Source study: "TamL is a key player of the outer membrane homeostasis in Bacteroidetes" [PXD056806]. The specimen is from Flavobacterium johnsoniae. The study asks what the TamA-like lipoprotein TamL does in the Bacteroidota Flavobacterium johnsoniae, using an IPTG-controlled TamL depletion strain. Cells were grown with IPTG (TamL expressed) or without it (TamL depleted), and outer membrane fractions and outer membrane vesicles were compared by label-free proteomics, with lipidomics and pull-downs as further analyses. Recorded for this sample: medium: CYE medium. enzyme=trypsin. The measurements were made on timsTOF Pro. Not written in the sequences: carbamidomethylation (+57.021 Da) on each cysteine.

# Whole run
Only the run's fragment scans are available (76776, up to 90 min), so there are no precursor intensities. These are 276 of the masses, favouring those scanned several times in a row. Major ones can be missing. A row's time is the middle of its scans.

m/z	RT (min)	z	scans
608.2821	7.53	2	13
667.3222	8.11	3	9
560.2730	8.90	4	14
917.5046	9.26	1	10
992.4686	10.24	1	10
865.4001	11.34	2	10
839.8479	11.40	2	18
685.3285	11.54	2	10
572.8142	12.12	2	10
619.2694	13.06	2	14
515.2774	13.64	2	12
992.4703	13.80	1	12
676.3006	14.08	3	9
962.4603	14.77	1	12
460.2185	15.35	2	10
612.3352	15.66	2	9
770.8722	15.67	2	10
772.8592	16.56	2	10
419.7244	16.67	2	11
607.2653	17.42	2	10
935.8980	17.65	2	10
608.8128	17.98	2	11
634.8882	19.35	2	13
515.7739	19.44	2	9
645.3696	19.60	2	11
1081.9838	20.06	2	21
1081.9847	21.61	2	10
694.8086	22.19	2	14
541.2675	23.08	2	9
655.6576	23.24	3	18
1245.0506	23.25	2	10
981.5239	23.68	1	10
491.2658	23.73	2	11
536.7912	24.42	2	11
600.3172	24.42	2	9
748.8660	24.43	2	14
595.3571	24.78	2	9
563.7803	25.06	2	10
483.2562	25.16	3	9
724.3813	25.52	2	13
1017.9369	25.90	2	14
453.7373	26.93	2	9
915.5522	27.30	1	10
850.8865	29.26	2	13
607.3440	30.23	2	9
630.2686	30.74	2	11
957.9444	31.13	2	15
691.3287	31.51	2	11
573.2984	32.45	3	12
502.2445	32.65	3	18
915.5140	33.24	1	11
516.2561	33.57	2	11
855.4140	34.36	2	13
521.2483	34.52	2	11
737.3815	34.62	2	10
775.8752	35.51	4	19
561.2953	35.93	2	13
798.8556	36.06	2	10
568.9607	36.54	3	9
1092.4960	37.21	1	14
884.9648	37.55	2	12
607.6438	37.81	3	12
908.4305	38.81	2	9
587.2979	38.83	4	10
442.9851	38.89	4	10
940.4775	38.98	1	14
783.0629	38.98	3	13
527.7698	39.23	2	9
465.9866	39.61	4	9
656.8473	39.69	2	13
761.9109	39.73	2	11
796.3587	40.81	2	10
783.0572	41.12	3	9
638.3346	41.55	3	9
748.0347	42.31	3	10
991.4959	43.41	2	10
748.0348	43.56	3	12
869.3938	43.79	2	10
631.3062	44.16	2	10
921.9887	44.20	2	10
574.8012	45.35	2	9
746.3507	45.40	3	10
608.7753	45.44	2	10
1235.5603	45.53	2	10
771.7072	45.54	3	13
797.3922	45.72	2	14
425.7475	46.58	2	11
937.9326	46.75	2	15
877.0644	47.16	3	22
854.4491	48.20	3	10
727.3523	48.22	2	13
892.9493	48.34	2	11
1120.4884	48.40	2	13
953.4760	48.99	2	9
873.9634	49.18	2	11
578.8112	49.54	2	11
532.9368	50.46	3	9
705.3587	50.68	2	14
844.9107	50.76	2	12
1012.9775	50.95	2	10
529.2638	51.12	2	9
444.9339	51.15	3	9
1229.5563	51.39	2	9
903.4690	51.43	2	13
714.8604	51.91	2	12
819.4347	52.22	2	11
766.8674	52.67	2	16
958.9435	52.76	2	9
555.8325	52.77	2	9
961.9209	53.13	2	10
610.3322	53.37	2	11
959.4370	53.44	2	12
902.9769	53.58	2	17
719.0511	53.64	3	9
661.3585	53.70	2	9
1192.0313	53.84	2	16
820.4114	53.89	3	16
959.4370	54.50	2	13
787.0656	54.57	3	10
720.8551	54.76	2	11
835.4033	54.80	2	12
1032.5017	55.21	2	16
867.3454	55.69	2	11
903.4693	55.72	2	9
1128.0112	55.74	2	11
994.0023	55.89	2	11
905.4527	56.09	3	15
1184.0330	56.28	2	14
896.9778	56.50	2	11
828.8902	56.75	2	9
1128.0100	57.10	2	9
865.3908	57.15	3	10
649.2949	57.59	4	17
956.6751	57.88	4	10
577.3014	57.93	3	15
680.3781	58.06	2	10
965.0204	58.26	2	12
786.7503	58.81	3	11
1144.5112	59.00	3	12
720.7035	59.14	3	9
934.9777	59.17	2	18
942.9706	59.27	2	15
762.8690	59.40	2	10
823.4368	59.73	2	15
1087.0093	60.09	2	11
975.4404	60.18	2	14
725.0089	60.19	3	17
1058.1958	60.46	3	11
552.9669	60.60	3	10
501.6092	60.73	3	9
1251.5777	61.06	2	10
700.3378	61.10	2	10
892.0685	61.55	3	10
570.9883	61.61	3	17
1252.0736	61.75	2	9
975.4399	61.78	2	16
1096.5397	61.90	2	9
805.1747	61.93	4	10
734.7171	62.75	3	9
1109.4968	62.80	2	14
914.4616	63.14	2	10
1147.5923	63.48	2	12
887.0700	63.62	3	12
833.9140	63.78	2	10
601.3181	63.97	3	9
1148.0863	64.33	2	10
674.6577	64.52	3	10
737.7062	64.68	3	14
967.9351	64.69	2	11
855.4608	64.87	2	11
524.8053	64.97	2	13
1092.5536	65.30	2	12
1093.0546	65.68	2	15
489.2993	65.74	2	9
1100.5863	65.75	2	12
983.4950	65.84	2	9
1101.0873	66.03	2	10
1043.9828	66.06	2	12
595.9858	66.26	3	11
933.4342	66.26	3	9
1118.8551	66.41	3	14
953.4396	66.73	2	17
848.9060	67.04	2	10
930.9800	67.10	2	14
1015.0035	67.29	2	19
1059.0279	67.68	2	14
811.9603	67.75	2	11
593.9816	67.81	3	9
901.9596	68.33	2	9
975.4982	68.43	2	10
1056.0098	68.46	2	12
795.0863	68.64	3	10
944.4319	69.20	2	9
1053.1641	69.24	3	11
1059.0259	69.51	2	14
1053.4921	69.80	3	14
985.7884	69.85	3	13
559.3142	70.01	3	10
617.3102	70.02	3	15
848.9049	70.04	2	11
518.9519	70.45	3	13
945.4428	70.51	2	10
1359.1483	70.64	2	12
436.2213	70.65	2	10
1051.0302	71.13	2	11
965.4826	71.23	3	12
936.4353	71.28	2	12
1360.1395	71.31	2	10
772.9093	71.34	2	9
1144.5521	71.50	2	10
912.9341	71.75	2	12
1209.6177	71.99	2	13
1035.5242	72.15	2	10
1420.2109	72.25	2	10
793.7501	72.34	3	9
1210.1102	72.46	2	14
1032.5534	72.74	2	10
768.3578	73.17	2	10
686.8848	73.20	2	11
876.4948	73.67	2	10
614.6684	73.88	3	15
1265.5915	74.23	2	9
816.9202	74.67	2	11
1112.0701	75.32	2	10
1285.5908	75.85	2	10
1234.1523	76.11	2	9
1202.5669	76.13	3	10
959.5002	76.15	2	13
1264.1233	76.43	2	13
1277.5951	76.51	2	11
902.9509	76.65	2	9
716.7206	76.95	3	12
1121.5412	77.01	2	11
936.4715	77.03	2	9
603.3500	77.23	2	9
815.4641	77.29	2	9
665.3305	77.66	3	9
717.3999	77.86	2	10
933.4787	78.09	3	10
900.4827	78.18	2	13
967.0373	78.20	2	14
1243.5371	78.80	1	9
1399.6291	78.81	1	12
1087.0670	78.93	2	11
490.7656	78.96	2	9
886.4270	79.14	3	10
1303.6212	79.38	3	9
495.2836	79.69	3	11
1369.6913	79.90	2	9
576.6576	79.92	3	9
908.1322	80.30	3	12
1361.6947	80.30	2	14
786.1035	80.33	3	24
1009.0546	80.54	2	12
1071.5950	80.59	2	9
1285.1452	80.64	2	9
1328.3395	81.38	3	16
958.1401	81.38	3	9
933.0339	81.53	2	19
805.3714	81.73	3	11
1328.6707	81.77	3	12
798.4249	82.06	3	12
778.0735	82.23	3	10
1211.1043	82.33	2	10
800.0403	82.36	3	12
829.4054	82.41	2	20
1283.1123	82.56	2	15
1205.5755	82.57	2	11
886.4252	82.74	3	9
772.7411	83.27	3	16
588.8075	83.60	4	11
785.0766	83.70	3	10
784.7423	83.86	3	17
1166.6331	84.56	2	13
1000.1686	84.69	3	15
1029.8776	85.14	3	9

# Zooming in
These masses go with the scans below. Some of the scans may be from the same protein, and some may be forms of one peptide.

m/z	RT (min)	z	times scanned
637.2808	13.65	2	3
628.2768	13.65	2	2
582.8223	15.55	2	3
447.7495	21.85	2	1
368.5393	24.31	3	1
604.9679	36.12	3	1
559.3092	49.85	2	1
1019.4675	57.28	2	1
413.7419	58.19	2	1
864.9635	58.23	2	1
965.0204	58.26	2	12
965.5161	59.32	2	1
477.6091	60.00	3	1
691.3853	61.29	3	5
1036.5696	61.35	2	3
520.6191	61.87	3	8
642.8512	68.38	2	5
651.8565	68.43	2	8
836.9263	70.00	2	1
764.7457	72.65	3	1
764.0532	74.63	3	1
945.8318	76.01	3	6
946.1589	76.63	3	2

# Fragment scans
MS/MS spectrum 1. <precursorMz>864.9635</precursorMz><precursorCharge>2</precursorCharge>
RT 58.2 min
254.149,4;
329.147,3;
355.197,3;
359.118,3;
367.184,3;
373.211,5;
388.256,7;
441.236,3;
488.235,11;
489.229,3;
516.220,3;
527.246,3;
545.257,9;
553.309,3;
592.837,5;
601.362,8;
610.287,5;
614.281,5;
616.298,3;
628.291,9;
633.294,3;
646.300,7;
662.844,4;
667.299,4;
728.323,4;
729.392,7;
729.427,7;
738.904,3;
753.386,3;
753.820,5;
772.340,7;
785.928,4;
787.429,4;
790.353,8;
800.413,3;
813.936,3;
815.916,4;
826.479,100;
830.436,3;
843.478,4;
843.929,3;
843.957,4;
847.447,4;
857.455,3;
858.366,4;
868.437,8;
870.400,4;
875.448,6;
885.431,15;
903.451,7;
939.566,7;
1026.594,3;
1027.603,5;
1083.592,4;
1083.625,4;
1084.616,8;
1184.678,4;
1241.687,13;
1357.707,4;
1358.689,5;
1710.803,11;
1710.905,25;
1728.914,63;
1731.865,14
Annotated peaks: {"826.479": "y8", "1728.914": "prec", "885.431": "b10-H2O", "1241.687": "y13", "488.235": "b5", "545.257": "b6", "628.291": "b7-H2O", "601.362": "y5", "790.353": "b9", "772.340": "b9-H2O", "388.256": "y3", "646.300": "b7", "903.451": "b10", "729.427": "y7", "729.392": "y15²⁺", "939.566": "y9", "875.448": "a10", "373.211": "b4", "592.837": "y12²⁺", "1083.625": "y11", "1184.678": "y12", "785.928": "y16²⁺", "254.149": "b3-H2O", "355.197": "b4-H2O", "1026.594": "y10", "527.246": "b6-H2O"}
Sequence: GTITDGTGSLPGANVQIK 99%
Source protein: SusC-like TonB-dependent receptor (Fjoh_0736, A5FLZ8)

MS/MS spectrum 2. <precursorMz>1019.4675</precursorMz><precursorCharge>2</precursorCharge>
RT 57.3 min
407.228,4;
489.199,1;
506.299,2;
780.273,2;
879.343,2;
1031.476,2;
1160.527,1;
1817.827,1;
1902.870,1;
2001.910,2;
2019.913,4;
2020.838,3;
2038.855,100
Annotated peaks: {"1817.827": "b18"}
Sequence: GSSTATSTDFDGKFTLNSTT 35%
Source protein: SusC-like TonB-dependent receptor (Fjoh_0736, A5FLZ8), if the peptide is right

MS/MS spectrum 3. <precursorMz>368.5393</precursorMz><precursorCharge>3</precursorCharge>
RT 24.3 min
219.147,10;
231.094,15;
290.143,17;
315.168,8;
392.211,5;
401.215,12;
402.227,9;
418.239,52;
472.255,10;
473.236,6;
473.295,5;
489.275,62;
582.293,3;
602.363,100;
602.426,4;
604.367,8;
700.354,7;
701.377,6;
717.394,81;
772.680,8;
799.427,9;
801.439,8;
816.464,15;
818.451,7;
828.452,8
Annotated peaks: {"602.363": "y5", "717.394": "y6", "489.275": "y4", "418.239": "y3", "290.143": "y2", "816.464": "y7", "401.215": "y3-NH3", "472.255": "y4-NH3", "799.427": "y7-NH3", "315.168": "int AKD", "700.354": "y6-NH3"}
Sequence: STVVDIAKDR 99%
Source protein: SusC-like TonB-dependent receptor (Fjoh_0736, A5FLZ8)

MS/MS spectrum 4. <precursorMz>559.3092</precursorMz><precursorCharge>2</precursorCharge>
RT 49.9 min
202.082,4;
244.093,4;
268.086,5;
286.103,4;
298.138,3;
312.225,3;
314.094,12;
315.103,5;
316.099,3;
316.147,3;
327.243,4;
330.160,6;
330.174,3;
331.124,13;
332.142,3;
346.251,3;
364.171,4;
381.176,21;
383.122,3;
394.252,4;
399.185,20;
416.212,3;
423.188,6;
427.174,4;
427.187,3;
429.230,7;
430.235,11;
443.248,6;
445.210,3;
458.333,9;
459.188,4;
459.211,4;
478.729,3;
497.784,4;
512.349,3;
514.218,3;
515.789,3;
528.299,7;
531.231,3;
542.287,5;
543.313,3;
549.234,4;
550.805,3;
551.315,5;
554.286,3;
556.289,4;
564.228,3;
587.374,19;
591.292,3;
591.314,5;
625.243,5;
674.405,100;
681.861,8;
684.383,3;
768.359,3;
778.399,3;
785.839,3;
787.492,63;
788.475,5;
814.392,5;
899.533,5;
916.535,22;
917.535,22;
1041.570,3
Annotated peaks: {"674.405": "y6", "787.492": "y7", "917.535": "y8 iso1", "916.535": "y8", "587.374": "y5", "331.124": "b3", "314.094": "b3-NH3", "458.333": "y4", "443.248": "int LSEI", "394.252": "y7²⁺", "202.082": "b2", "244.093": "int NE", "312.225": "int IVV", "514.218": "b5-NH3", "427.187": "b4-NH3", "515.789": "y9²⁺"}
Sequence: SNELSEIVVK 99%
Source protein: SusC-like TonB-dependent receptor (Fjoh_0736, A5FLZ8)

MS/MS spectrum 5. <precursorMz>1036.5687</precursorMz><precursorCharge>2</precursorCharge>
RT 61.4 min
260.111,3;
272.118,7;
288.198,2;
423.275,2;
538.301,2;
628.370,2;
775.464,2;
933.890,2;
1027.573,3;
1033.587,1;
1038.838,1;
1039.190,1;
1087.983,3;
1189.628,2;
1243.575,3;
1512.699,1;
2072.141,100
Annotated peaks: {"2072.141": "prec", "1027.573": "prec-H2O²⁺", "288.198": "y2", "1189.628": "y10"}
Sequence: AAEIKEKLGTQEFPEILR 60%
Source protein: SusC-like TonB-dependent receptor (Fjoh_0736, A5FLZ8), if the peptide is right

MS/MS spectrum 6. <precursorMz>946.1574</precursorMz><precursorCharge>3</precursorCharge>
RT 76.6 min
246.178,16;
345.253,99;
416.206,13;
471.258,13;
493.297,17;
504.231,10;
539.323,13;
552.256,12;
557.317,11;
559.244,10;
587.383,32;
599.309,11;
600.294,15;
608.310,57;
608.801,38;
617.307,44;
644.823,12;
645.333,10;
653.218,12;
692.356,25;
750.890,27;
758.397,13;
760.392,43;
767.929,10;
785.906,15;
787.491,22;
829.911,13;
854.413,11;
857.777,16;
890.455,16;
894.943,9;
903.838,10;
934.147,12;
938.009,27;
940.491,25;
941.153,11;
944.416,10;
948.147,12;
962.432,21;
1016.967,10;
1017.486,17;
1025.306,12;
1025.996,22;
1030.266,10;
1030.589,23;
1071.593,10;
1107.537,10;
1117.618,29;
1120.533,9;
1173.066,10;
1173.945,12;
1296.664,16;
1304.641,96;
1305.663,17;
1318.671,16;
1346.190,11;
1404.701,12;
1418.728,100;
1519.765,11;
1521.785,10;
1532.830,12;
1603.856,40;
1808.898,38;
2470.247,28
Annotated peaks: {"345.253": "y3", "1304.641": "b14", "1603.856": "y15", "587.383": "y5", "1117.618": "y10", "938.009": "y18²⁺", "940.491": "prec-NH3³⁺", "1030.589": "y9", "787.491": "y7", "1318.671": "y12", "246.178": "y2", "758.397": "y14-NH3²⁺", "1532.830": "y14", "559.244": "b6-H2O", "1120.533": "b12"}
Sequence: FTVN(+0.98)GGTANVGTIALTSNSNELSEIVVK 70% or FTVNGGTAN(+0.98)VGTIALTSNSNELSEIVVK 10%
Localization is not certain.
Source protein: SusC-like TonB-dependent receptor (Fjoh_0736, A5FLZ8), if the peptide is right

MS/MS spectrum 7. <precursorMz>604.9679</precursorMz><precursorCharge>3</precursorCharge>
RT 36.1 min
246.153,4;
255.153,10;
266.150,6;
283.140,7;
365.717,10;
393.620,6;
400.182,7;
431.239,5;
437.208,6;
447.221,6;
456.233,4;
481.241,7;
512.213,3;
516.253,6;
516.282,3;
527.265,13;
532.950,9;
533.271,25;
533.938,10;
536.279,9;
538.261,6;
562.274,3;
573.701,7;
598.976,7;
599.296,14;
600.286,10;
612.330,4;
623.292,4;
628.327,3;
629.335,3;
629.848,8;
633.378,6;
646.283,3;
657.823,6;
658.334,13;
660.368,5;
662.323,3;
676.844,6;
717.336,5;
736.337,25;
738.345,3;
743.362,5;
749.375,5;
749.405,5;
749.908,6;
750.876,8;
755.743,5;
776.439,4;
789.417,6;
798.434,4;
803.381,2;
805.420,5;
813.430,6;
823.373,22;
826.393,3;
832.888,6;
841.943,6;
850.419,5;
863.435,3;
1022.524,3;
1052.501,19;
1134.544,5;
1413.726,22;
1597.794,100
Annotated peaks: {"1597.794": "y16", "533.271": "y16³⁺", "736.337": "y8", "1413.726": "y14", "823.373": "y9", "1052.501": "y11", "599.296": "prec-NH3³⁺", "750.876": "y15²⁺", "400.182": "b4", "283.140": "y5²⁺", "481.241": "b5-H2O", "447.221": "int PSVY", "657.823": "y13²⁺", "743.362": "b7-H2O", "1134.544": "y12-NH3", "246.153": "y2", "662.323": "b6"}
Sequence: NTPSVYVTKSGGGFGDAR 99%
Source protein: SusC-like TonB-dependent receptor (Fjoh_0736, A5FLZ8)

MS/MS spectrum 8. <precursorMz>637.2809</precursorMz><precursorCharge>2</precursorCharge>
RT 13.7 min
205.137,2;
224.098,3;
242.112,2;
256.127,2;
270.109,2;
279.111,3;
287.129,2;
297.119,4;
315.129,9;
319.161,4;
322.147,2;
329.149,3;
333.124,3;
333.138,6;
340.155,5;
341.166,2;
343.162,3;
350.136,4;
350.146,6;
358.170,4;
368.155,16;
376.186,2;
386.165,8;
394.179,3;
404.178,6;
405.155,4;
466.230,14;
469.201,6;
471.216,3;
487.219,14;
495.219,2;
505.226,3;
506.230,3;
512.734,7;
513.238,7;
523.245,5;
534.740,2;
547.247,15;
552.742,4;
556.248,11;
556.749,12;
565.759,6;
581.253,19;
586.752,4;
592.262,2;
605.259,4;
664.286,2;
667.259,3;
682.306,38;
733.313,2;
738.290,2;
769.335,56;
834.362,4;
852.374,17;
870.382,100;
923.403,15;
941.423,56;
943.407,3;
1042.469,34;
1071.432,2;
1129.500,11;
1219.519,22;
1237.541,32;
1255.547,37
Annotated peaks: {"870.382": "y8", "769.335": "y7", "941.423": "y9", "682.306": "y6", "1042.469": "y10", "581.253": "y5", "852.374": "y8-H2O", "923.403": "y9-H2O", "487.219": "b6-H2O", "466.230": "y4", "556.749": "y11-H2O²⁺ iso1", "556.248": "y11-H2O²⁺", "1129.500": "y11", "315.129": "b4-H2O", "386.165": "b5-H2O", "513.238": "y10-H2O²⁺ iso1", "512.734": "y10-H2O²⁺", "404.178": "b5", "333.138": "b4", "319.161": "y3", "471.216": "y9²⁺", "505.226": "b6", "664.286": "y6-H2O", "592.262": "b7"}
Sequence: GSSTATSTDFDGK 99%
Source protein: SusC-like TonB-dependent receptor (Fjoh_0736, A5FLZ8)

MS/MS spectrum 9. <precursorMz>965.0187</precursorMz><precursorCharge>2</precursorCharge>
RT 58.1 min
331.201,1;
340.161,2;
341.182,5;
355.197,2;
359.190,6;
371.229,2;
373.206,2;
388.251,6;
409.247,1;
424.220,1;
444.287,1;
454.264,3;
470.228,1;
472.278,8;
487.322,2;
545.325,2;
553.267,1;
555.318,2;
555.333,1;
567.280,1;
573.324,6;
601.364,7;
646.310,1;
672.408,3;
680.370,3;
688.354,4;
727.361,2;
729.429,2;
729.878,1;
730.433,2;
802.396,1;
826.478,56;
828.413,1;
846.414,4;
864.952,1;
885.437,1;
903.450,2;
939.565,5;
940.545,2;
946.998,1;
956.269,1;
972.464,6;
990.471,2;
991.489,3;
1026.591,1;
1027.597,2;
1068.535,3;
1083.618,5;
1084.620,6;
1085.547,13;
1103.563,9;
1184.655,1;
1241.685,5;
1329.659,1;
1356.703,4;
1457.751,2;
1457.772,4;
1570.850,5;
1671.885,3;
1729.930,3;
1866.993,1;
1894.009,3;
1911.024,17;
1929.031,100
Relative to scan 1, the neutral mass is about 200.11 Da heavier. Shared peaks include that scan's y5, y7, y8, y9, y10, y11, y12 and y13. Moved by the same mass: that scan's b4 to 573.324 (b6 here), b5 to 688.354 (b7 here), b7 to 846.414 (b9 here), b9 to 990.471 (b11 here), b10 to 1103.563 (b12 here).
Annotated peaks: {"1929.031": "prec", "826.478": "y8", "1085.547": "b12-H2O", "1103.563": "b12", "472.278": "b5", "601.364": "y5", "388.251": "y3", "1084.620": "y11 iso1", "573.324": "b6", "972.464": "b11-H2O", "359.190": "b4", "939.565": "y9", "1241.685": "y13", "341.182": "b4-H2O", "1570.850": "y16", "1083.618": "y11", "688.354": "b7", "1356.703": "y14", "846.414": "b9", "454.264": "b5-H2O", "1671.885": "y17", "672.408": "y6", "555.318": "b6-H2O", "990.471": "b11", "727.361": "b8-H2O", "903.450": "b10", "729.429": "y7", "1457.751": "y15", "487.322": "y4", "373.206": "int TGTI", "545.325": "a6", "340.161": "int PGAN", "371.229": "y3-NH3", "355.197": "int GSLP", "864.952": "y18²⁺", "828.413": "b9-H2O", "1184.655": "y12", "1026.591": "y10", "885.437": "b10-H2O"}
Sequence: VTGTITDGTGSLPGANVQIK 99%
Source protein: SusC-like TonB-dependent receptor (Fjoh_0736, A5FLZ8)

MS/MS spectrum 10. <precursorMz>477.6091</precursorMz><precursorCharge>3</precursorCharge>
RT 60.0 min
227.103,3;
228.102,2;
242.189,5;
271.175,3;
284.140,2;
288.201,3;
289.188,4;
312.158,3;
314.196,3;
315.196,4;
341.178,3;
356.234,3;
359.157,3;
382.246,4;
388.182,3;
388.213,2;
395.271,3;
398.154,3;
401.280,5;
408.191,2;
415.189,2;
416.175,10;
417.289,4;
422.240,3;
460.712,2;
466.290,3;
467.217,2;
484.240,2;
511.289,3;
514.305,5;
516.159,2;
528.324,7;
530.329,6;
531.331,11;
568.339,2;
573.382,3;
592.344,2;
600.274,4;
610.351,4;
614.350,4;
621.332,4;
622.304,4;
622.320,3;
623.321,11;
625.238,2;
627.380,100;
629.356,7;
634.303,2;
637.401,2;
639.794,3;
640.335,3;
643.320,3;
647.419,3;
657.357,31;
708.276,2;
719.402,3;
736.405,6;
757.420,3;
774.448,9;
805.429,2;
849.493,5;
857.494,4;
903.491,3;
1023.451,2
Annotated peaks: {"627.380": "y5", "657.357": "b6", "416.175": "int GTQE", "774.448": "y6", "528.324": "b5", "629.356": "a6", "530.329": "y4", "401.280": "y3", "242.189": "b2", "610.351": "y5-NH3", "382.246": "b4-H2O", "359.157": "int TQE", "511.289": "b5-NH3", "314.196": "y5²⁺", "227.103": "int PE", "288.201": "y2", "271.175": "y2-NH3", "757.420": "y6-NH3", "640.335": "b6-NH3", "903.491": "y7"}
Sequence: KLGTQEFPEILR 90%
Source protein: SusC-like TonB-dependent receptor (Fjoh_0736, A5FLZ8)

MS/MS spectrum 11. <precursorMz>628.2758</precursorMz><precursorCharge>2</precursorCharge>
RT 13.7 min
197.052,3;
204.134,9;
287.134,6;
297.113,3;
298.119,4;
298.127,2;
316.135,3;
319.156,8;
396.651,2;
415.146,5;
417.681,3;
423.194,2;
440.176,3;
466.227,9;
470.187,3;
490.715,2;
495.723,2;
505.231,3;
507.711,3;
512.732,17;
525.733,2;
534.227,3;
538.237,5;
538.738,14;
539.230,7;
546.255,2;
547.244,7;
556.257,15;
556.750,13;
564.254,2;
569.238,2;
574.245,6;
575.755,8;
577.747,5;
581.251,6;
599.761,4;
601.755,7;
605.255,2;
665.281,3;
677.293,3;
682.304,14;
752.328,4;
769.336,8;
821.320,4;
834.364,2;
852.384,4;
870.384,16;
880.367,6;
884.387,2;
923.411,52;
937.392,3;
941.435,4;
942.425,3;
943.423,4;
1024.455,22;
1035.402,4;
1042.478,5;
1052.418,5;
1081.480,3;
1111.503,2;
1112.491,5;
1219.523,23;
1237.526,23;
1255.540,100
Annotated peaks: no assignments
Sequence: unassigned

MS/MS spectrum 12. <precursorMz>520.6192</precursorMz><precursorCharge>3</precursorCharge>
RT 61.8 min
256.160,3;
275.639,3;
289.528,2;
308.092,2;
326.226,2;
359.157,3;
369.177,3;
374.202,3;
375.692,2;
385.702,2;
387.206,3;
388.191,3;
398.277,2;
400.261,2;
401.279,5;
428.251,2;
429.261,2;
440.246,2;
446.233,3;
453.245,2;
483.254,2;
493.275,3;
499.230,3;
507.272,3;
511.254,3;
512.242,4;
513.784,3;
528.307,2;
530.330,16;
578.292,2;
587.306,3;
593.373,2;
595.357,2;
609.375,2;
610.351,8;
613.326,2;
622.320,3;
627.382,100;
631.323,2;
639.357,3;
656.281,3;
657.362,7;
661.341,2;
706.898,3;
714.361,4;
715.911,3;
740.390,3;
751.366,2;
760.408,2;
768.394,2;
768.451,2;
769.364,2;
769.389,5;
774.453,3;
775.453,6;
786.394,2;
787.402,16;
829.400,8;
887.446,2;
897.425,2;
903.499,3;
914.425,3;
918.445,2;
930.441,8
Compared with scan 10, this peptide measures about 129.03 Da heavier. Shared peaks include scan 10's y3, y4, y5, y6 and y7. Moved by the same mass: scan 10's b5 to 657.362 (b6 here), b6 to 786.394 (b7 here).
Annotated peaks: {"627.382": "y5", "530.330": "y4", "610.351": "y5-NH3", "657.362": "b6", "401.279": "y3", "774.453": "y6", "507.272": "y8-H2O²⁺", "359.157": "int TQE", "903.499": "y7", "715.911": "y12²⁺", "639.357": "b6-H2O", "706.898": "y12-H2O²⁺", "786.394": "b7", "768.394": "b7-H2O", "769.364": "b7-NH3", "609.375": "y5-H2O", "428.251": "b4"}
Sequence: EKLGTQEFPEILR 99%
Source protein: SusC-like TonB-dependent receptor (Fjoh_0736, A5FLZ8)

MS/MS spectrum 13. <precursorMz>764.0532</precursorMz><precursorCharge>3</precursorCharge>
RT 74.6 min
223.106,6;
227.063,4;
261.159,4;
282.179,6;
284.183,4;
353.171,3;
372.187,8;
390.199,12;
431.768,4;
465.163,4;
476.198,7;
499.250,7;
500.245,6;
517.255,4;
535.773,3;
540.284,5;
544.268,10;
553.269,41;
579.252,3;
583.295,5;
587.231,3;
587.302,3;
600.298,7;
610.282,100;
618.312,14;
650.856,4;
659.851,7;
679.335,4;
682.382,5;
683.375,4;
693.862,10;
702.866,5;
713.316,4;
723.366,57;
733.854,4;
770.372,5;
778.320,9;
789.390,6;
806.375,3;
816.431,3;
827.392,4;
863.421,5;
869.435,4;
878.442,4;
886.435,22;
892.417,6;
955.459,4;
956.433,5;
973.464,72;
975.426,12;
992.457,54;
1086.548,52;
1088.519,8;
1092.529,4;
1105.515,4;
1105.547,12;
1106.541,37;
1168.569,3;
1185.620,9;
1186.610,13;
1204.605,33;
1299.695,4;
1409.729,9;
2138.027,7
Annotated peaks: {"610.282": "y5", "973.464": "y8", "723.366": "y6", "992.457": "b10", "1086.548": "y9", "553.269": "y4", "1204.605": "b12", "886.435": "y7", "618.312": "b6", "1186.610": "b12-H2O", "975.426": "b10-NH3", "390.199": "y3", "1105.547": "b11", "1185.620": "y10", "1409.729": "y12-H2O", "1088.519": "b11-NH3", "372.187": "y3-H2O", "600.298": "b6-H2O", "499.250": "b5-H2O", "500.245": "b5-NH3", "863.421": "b9", "956.433": "y8-NH3", "878.442": "y16-H2O²⁺", "955.459": "y8-H2O", "261.159": "y2", "517.255": "b5", "1299.695": "b13-H2O", "1168.569": "y10-NH3", "806.375": "b8"}
Sequence: TLNSTTSTGEIVISYLGYENK 99%
Source protein: SusC-like TonB-dependent receptor (Fjoh_0736, A5FLZ8)

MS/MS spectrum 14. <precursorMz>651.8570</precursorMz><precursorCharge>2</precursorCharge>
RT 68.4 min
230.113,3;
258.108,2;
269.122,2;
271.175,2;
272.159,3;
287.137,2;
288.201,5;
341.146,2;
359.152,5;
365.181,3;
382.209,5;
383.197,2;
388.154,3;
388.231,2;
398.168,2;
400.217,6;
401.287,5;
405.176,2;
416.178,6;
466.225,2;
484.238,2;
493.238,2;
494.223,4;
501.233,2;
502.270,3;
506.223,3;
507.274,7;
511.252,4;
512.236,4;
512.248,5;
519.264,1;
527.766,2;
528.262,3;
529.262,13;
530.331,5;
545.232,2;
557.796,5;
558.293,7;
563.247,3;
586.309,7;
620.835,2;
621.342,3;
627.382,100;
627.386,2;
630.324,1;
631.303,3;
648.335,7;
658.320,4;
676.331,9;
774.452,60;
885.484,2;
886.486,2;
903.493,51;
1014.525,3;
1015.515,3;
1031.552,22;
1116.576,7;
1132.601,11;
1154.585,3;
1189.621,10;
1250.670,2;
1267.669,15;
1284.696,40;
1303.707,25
Relative to scan 10, the neutral mass is about 128.11 Da lighter. Shared peaks include that scan's y2, y3, y4, y5, y6 and y7. Shifted by that mass: that scan's b5 to 400.217 (b4 here), b6 to 529.262 (b5 here).
Annotated peaks: {"627.382": "y5", "774.452": "y6", "903.493": "y7", "1031.552": "y8", "529.262": "b5", "1132.601": "y9", "1189.621": "y10", "676.331": "b6", "586.309": "y10-H2O²⁺", "507.274": "y8-H2O²⁺", "558.293": "y9-NH3²⁺", "648.335": "a6", "400.217": "b4", "416.178": "int GTQE", "288.201": "y2", "382.209": "b4-H2O", "401.287": "y3", "530.331": "y4", "557.796": "y9-H2O²⁺", "511.252": "b5-H2O", "658.320": "b6-H2O", "512.236": "b5-NH3", "506.223": "int TQEF", "272.159": "b3", "1015.515": "b9", "230.113": "int TQ", "1014.525": "y8-NH3", "271.175": "y2-NH3", "383.197": "b4-NH3", "258.108": "int QE", "287.137": "int GTQ", "269.122": "int GTQ-H2O", "405.176": "int QEF", "885.484": "y7-H2O"}
Sequence: LGTQEFPEILR 99%
Source protein: SusC-like TonB-dependent receptor (Fjoh_0736, A5FLZ8)

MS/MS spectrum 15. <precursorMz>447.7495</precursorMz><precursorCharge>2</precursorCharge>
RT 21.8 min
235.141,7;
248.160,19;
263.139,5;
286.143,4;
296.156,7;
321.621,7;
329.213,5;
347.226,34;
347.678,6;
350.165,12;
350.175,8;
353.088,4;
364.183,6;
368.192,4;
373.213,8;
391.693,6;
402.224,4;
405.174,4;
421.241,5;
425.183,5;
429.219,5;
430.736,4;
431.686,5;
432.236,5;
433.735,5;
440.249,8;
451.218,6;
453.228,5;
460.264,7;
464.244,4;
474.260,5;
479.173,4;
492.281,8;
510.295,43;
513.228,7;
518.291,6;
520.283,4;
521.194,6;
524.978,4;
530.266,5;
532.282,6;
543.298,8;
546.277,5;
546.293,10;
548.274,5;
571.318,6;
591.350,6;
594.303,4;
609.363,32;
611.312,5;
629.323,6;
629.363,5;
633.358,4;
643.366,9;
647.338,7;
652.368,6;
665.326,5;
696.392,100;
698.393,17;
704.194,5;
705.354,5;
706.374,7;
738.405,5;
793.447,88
Annotated peaks: {"696.392": "y6", "793.447": "y7", "510.295": "y4", "347.226": "y3", "609.363": "y5", "248.160": "y2", "546.293": "int PSVYV", "492.281": "y4-H2O", "350.175": "int SVY", "647.338": "b6", "591.350": "y5-H2O", "629.323": "b6-H2O", "329.213": "y3-H2O", "548.274": "b5", "530.266": "b5-H2O", "263.139": "int VY", "286.143": "b3"}
Sequence: TPSVYVTK 99%
Source protein: SusC-like TonB-dependent receptor (Fjoh_0736, A5FLZ8)

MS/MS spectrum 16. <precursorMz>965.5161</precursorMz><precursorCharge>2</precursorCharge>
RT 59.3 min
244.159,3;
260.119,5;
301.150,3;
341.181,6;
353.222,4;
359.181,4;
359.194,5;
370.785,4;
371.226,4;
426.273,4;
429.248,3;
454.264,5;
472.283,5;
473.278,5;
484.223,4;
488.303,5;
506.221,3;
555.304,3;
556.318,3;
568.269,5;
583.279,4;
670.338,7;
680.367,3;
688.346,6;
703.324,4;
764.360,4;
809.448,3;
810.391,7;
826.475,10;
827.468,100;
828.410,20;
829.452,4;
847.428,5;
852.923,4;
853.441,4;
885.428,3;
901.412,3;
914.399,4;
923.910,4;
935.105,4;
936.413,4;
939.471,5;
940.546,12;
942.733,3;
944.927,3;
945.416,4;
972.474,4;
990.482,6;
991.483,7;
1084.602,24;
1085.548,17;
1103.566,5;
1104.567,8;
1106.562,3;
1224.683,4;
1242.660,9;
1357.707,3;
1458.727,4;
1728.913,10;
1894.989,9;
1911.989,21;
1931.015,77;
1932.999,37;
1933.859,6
Relative to scan 9, the neutral mass is about 0.99 Da heavier. The peaks in common include scan 9's b4, b5, b7, b11 and b12. Moved by the same mass: scan 9's y8 to 827.468, y9 to 940.546, y11 to 1084.602, y13 to 1242.660, y14 to 1357.707.
Annotated peaks: {"827.468": "y8", "1084.602": "y11", "828.410": "b9-H2O", "1085.548": "b12-H2O", "940.546": "y9", "1242.660": "y13", "991.483": "b11 iso1", "670.338": "b7-H2O", "341.181": "b4-H2O", "688.346": "b7", "990.482": "b11", "472.283": "b5", "359.194": "b4", "1103.566": "b12", "454.264": "b5-H2O", "488.303": "y4", "1224.683": "y13-H2O", "972.474": "b11-H2O", "1458.727": "y15", "1357.707": "y14", "885.428": "b10-H2O", "555.304": "b6-H2O"}
Sequence: VTGTITDGTGSLPGANVQ(+0.98)IK 60% or VTGTITDGTGSLPGAN(+0.98)VQIK 15%
Localization is not certain.
Source protein: SusC-like TonB-dependent receptor (Fjoh_0736, A5FLZ8), if the peptide is right

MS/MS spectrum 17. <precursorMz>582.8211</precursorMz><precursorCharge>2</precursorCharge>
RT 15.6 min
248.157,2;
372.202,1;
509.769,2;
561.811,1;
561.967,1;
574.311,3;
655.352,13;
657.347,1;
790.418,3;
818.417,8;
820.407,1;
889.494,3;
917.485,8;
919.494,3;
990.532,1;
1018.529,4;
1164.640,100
Compared with scan 15, the neutral mass is about 270.14 Da heavier. Shared peaks include scan 15's y2. Shifted by that mass: that scan's b5 to 818.417 (b7 here), b6 to 917.485 (b8 here).
Annotated peaks: {"1164.640": "prec", "655.352": "b6", "917.485": "b8", "818.417": "b7", "1018.529": "b9", "889.494": "a8", "790.418": "a7", "574.311": "prec-NH3²⁺", "509.769": "b9²⁺", "248.157": "y2", "372.202": "b3", "990.532": "y9-H2O"}
Sequence: RNTPSVYVTK 99%
Source protein: SusC-like TonB-dependent receptor (Fjoh_0736, A5FLZ8)

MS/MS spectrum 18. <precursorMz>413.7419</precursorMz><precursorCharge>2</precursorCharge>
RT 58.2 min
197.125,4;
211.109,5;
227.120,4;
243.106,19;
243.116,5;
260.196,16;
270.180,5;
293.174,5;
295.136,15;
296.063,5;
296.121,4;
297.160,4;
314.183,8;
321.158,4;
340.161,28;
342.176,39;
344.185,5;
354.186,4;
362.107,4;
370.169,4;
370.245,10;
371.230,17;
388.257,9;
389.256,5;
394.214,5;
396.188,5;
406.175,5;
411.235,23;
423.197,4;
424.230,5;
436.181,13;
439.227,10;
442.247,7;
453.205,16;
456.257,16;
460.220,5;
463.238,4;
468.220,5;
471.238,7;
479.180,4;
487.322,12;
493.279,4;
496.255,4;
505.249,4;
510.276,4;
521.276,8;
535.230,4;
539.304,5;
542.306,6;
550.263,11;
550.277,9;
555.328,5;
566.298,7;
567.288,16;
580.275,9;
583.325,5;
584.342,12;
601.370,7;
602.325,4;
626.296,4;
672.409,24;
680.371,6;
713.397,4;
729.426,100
Relative to scan 1, the neutral mass is about 902.44 Da lighter. The peaks in common include that scan's y3, y5 and y7.
Annotated peaks: {"729.426": "y7", "342.176": "int NVQ", "340.161": "b4", "672.409": "y6", "411.235": "a5", "243.106": "int GAN", "371.230": "y3-NH3", "260.196": "y2", "567.288": "b6", "584.342": "y5-NH3", "487.322": "y4", "550.263": "b6-NH3", "439.227": "b5", "370.245": "y3-H2O", "388.257": "y3", "601.370": "y5", "680.371": "b7"}
Sequence: PGANVQIK 99%
Source protein: SusC-like TonB-dependent receptor (Fjoh_0736, A5FLZ8)

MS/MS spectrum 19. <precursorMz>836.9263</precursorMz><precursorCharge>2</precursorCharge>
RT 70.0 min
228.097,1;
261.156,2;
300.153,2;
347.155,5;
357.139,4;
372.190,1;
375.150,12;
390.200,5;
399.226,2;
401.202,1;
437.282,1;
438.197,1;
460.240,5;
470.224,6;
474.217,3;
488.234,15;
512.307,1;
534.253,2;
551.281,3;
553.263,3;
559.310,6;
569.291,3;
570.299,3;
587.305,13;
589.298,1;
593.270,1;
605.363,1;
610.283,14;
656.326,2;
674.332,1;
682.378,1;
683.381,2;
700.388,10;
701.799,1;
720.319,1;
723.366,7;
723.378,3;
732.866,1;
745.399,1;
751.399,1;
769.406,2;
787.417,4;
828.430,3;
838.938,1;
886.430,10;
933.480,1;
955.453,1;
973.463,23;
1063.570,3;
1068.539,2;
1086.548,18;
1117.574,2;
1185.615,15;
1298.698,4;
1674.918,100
Against scan 13, this peptide measures about 617.30 Da lighter. Recurring here: that scan's y3, y4, y5, y6, y7, y8, y9 and y10. Shifted by that mass: scan 13's b10 to 375.150 (b4 here), b12 to 587.305 (b6 here).
Annotated peaks: {"973.463": "y8", "1086.548": "y9", "1185.615": "y10", "488.234": "b5", "610.283": "y5", "587.305": "b6", "375.150": "b4", "700.388": "b7", "886.430": "y7", "723.366": "y6", "470.224": "b5-H2O", "559.310": "a6", "347.155": "a4", "390.200": "y3", "460.240": "a5", "787.417": "b8", "357.139": "b4-H2O", "1298.698": "y11", "553.263": "y4", "569.291": "b6-H2O", "1063.570": "b10", "1068.539": "y9-H2O", "399.226": "int GEIV", "300.153": "int GEI", "261.156": "y2", "769.406": "b8-H2O", "682.378": "b7-H2O", "401.202": "int TGEI", "955.453": "y8-H2O", "228.097": "b3-H2O", "372.190": "y3-H2O"}
Sequence: STGEIVISYLGYENK 99%
Source protein: SusC-like TonB-dependent receptor (Fjoh_0736, A5FLZ8)

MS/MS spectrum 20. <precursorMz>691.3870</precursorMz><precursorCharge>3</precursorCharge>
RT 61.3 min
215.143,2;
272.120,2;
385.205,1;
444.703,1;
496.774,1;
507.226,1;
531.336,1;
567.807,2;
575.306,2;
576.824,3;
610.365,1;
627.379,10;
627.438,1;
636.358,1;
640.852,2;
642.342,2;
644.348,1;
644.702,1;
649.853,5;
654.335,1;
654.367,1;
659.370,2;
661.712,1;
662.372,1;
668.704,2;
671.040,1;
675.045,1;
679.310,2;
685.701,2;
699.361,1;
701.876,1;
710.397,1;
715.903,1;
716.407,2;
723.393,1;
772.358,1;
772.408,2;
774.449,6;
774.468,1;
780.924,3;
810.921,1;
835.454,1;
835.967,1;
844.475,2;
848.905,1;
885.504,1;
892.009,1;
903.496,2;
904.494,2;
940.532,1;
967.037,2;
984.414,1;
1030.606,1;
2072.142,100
Against scan 12, this peptide measures about 512.30 Da heavier. Shared peaks include scan 12's y5, y6, y7 and y12²⁺.
Annotated peaks: {"2072.142": "prec", "627.379": "y5", "774.449": "y6", "649.853": "b12²⁺", "576.824": "b11-NH3²⁺", "844.475": "y14²⁺", "904.494": "y7 iso1", "903.496": "y7", "642.342": "b6", "685.701": "prec-NH3³⁺", "640.852": "b12-H2O²⁺", "716.407": "y12²⁺ iso1", "272.120": "b3", "892.009": "y15-H2O²⁺", "940.532": "b9", "385.205": "b4", "835.967": "y14-NH3²⁺", "715.903": "y12²⁺", "835.454": "y14-H2O²⁺", "723.393": "b13²⁺", "610.365": "y5-NH3"}
Sequence: AAEIKEKLGTQEFPEILR 90%
Source protein: SusC-like TonB-dependent receptor (Fjoh_0736, A5FLZ8)

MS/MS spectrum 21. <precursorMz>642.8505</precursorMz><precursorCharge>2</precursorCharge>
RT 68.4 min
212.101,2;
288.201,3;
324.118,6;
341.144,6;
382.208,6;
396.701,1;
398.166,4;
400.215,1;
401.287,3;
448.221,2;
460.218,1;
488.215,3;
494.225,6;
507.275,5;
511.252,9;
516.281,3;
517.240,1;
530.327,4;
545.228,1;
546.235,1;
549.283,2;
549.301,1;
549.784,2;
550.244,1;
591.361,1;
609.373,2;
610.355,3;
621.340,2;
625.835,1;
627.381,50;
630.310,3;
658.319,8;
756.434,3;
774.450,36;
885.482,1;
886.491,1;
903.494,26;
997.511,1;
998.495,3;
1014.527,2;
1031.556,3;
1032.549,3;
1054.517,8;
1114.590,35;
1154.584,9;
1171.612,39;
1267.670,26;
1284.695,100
Compared with scan 14, this peptide measures about 18.01 Da lighter. Recurring here: that scan's y2, y3, y4, y5, y6, y7 and y8. Moved by the same mass: scan 14's b4 to 382.208, b5 to 511.252, b6 to 658.319, y9 to 1114.590, y10 to 1171.612.
Annotated peaks: {"1284.695": "prec", "627.381": "y5", "1171.612": "y10", "774.450": "y6", "1114.590": "y9", "903.494": "y7", "1154.584": "y10-NH3", "511.252": "b5", "658.319": "b6", "494.225": "b5-NH3", "382.208": "b4", "341.144": "int T(-18.01)QE", "507.275": "y8-H2O²⁺", "530.327": "y4", "398.166": "int GT(-18.01)QE", "516.281": "y8²⁺", "401.287": "y3", "288.201": "y2", "488.215": "int T(-18.01)QEF", "1031.556": "y8", "756.434": "y6-H2O", "610.355": "y5-NH3", "609.373": "y5-H2O", "212.101": "int T(-18.01)Q", "1014.527": "y8-NH3", "549.784": "y9-NH3²⁺ iso1", "549.283": "y9-NH3²⁺", "886.491": "y7-H2O iso1", "885.482": "y7-H2O"}
Sequence: LGT(-18.01)QEFPEILR 90%
Source protein: SusC-like TonB-dependent receptor (Fjoh_0736, A5FLZ8)

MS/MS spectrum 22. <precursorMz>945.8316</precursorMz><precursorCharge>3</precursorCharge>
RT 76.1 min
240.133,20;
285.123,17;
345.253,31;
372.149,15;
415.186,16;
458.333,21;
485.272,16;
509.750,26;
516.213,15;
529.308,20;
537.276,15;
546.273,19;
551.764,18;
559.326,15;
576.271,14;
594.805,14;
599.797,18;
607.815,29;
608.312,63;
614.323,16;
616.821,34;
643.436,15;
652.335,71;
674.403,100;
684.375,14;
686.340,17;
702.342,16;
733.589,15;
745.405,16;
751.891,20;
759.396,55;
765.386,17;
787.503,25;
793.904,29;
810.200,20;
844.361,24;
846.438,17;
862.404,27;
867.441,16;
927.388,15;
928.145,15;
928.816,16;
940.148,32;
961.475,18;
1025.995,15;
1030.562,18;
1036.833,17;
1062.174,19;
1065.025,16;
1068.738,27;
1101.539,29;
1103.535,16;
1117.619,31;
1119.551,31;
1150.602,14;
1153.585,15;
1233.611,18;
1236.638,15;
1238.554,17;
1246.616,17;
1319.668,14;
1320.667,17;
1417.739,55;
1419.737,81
Against scan 4, the neutral mass is about 1717.87 Da heavier. Shared peaks include scan 4's y4, y6 and y7.
Annotated peaks: {"674.403": "y6", "1419.737": "y13", "940.148": "prec-NH3³⁺", "345.253": "y3", "1119.551": "b12", "1117.619": "y10", "607.815": "y11-NH3²⁺", "1101.539": "b12-H2O", "793.904": "y15-NH3²⁺", "862.404": "b9", "787.503": "y7", "458.333": "y4", "1030.562": "y9", "961.475": "b10", "576.271": "b6", "1150.602": "y23-NH3²⁺"}
Sequence: FTVNGGTANVGTIALTSNSNELSEIVVK 90%
Source protein: SusC-like TonB-dependent receptor (Fjoh_0736, A5FLZ8)

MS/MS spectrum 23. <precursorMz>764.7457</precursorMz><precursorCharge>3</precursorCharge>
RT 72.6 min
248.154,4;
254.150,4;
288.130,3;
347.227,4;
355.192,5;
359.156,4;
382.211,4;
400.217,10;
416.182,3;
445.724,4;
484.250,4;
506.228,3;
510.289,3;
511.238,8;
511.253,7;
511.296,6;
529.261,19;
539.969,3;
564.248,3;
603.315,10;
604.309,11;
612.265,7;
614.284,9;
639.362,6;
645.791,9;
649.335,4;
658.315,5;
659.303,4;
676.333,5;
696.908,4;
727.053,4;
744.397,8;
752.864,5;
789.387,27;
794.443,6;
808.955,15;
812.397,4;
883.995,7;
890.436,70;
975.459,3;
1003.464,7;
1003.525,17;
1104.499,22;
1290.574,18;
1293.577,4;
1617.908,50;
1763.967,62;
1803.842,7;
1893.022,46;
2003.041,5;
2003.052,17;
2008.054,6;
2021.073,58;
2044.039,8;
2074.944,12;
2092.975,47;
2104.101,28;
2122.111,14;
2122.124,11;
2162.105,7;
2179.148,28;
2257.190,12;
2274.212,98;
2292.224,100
Compared with scan 14, this peptide measures about 989.52 Da heavier. Recurring here: that scan's b4, b5 and b6. Moved by the same mass: that scan's y6 to 1763.967 (y15 here), y7 to 1893.022 (y16 here), y8 to 2021.073 (y17 here), y9 to 2122.124 (y18 here), y10 to 2179.148 (y19 here).
Annotated peaks: {"2292.224": "prec", "1763.967": "y15", "2021.073": "y17", "1893.022": "y16", "2179.148": "y19", "2104.101": "y18-H2O", "529.261": "b5", "2003.052": "y17-H2O", "808.955": "y14²⁺", "2122.124": "y18", "400.217": "b4", "2162.105": "y19-NH3", "511.253": "b5-H2O", "639.362": "y11²⁺", "658.315": "b6-H2O", "676.333": "b6", "382.211": "b4-H2O", "359.156": "int TQE", "659.303": "b6-NH3", "347.227": "y3", "254.150": "b3-H2O", "727.053": "y19³⁺", "506.228": "int TQEF", "510.289": "y4"}
Sequence: LGTQEFPEILRNTPSVYVTK 90%
Source protein: SusC-like TonB-dependent receptor (Fjoh_0736, A5FLZ8)
Apparently also in the isolation window: SLSNSSHVYEWITWNNDLK, 3+, precursor 765.04. Ions: y6 789.387, y7 890.436, b9 975.459, y8 1003.525, b10 1104.499, b11 1290.574, y17 2092.975

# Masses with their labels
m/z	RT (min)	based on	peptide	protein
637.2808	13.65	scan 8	GSSTATSTDFDGK	SusC-like TonB-dependent receptor (A5FLZ8)
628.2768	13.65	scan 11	no label	-
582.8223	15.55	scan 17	RNTPSVYVTK	SusC-like TonB-dependent receptor (A5FLZ8)
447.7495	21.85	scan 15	TPSVYVTK	SusC-like TonB-dependent receptor (A5FLZ8)
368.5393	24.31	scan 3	STVVDIAKDR	SusC-like TonB-dependent receptor (A5FLZ8)
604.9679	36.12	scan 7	NTPSVYVTKSGGGFGDAR	SusC-like TonB-dependent receptor (A5FLZ8)
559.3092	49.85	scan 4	SNELSEIVVK	SusC-like TonB-dependent receptor (A5FLZ8)
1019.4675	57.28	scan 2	GSSTATSTDFDGKFTLNSTT (only a guess)	SusC-like TonB-dependent receptor (A5FLZ8), if the peptide is right
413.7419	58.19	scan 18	PGANVQIK	SusC-like TonB-dependent receptor (A5FLZ8)
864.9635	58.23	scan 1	GTITDGTGSLPGANVQIK	SusC-like TonB-dependent receptor (A5FLZ8)
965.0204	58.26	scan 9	VTGTITDGTGSLPGANVQIK	SusC-like TonB-dependent receptor (A5FLZ8)
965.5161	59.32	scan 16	VTGTITDGTGSLPGANVQ(+0.98)IK (uncertain)	SusC-like TonB-dependent receptor (A5FLZ8), if the peptide is right
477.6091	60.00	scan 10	KLGTQEFPEILR	SusC-like TonB-dependent receptor (A5FLZ8)
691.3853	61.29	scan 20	AAEIKEKLGTQEFPEILR	SusC-like TonB-dependent receptor (A5FLZ8)
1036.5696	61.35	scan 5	AAEIKEKLGTQEFPEILR (uncertain)	SusC-like TonB-dependent receptor (A5FLZ8), if the peptide is right
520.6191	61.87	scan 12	EKLGTQEFPEILR	SusC-like TonB-dependent receptor (A5FLZ8)
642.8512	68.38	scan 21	LGT(-18.01)QEFPEILR	SusC-like TonB-dependent receptor (A5FLZ8)
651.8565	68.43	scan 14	LGTQEFPEILR	SusC-like TonB-dependent receptor (A5FLZ8)
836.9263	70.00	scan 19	STGEIVISYLGYENK	SusC-like TonB-dependent receptor (A5FLZ8)
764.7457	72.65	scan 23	LGTQEFPEILRNTPSVYVTK	SusC-like TonB-dependent receptor (A5FLZ8)
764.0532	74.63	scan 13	TLNSTTSTGEIVISYLGYENK	SusC-like TonB-dependent receptor (A5FLZ8)
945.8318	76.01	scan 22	FTVNGGTANVGTIALTSNSNELSEIVVK	SusC-like TonB-dependent receptor (A5FLZ8)
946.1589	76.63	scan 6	FTVN(+0.98)GGTANVGTIALTSNSNELSEIVVK (uncertain)	SusC-like TonB-dependent receptor (A5FLZ8), if the peptide is right

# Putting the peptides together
- Scans 1, 3, 4, 7, 8, 9, 10, 12, 13, 14, 15, 17, 18, 19, 20, 21, 22 and 23: 17 peptides of SusC-like TonB-dependent receptor (Fjoh_0736, A5FLZ8). These scans cover residues 26-58, 60-80, 84-121 and 132-167 of its 942 residues. Scans 2, 5, 6 and 16 may belong here too.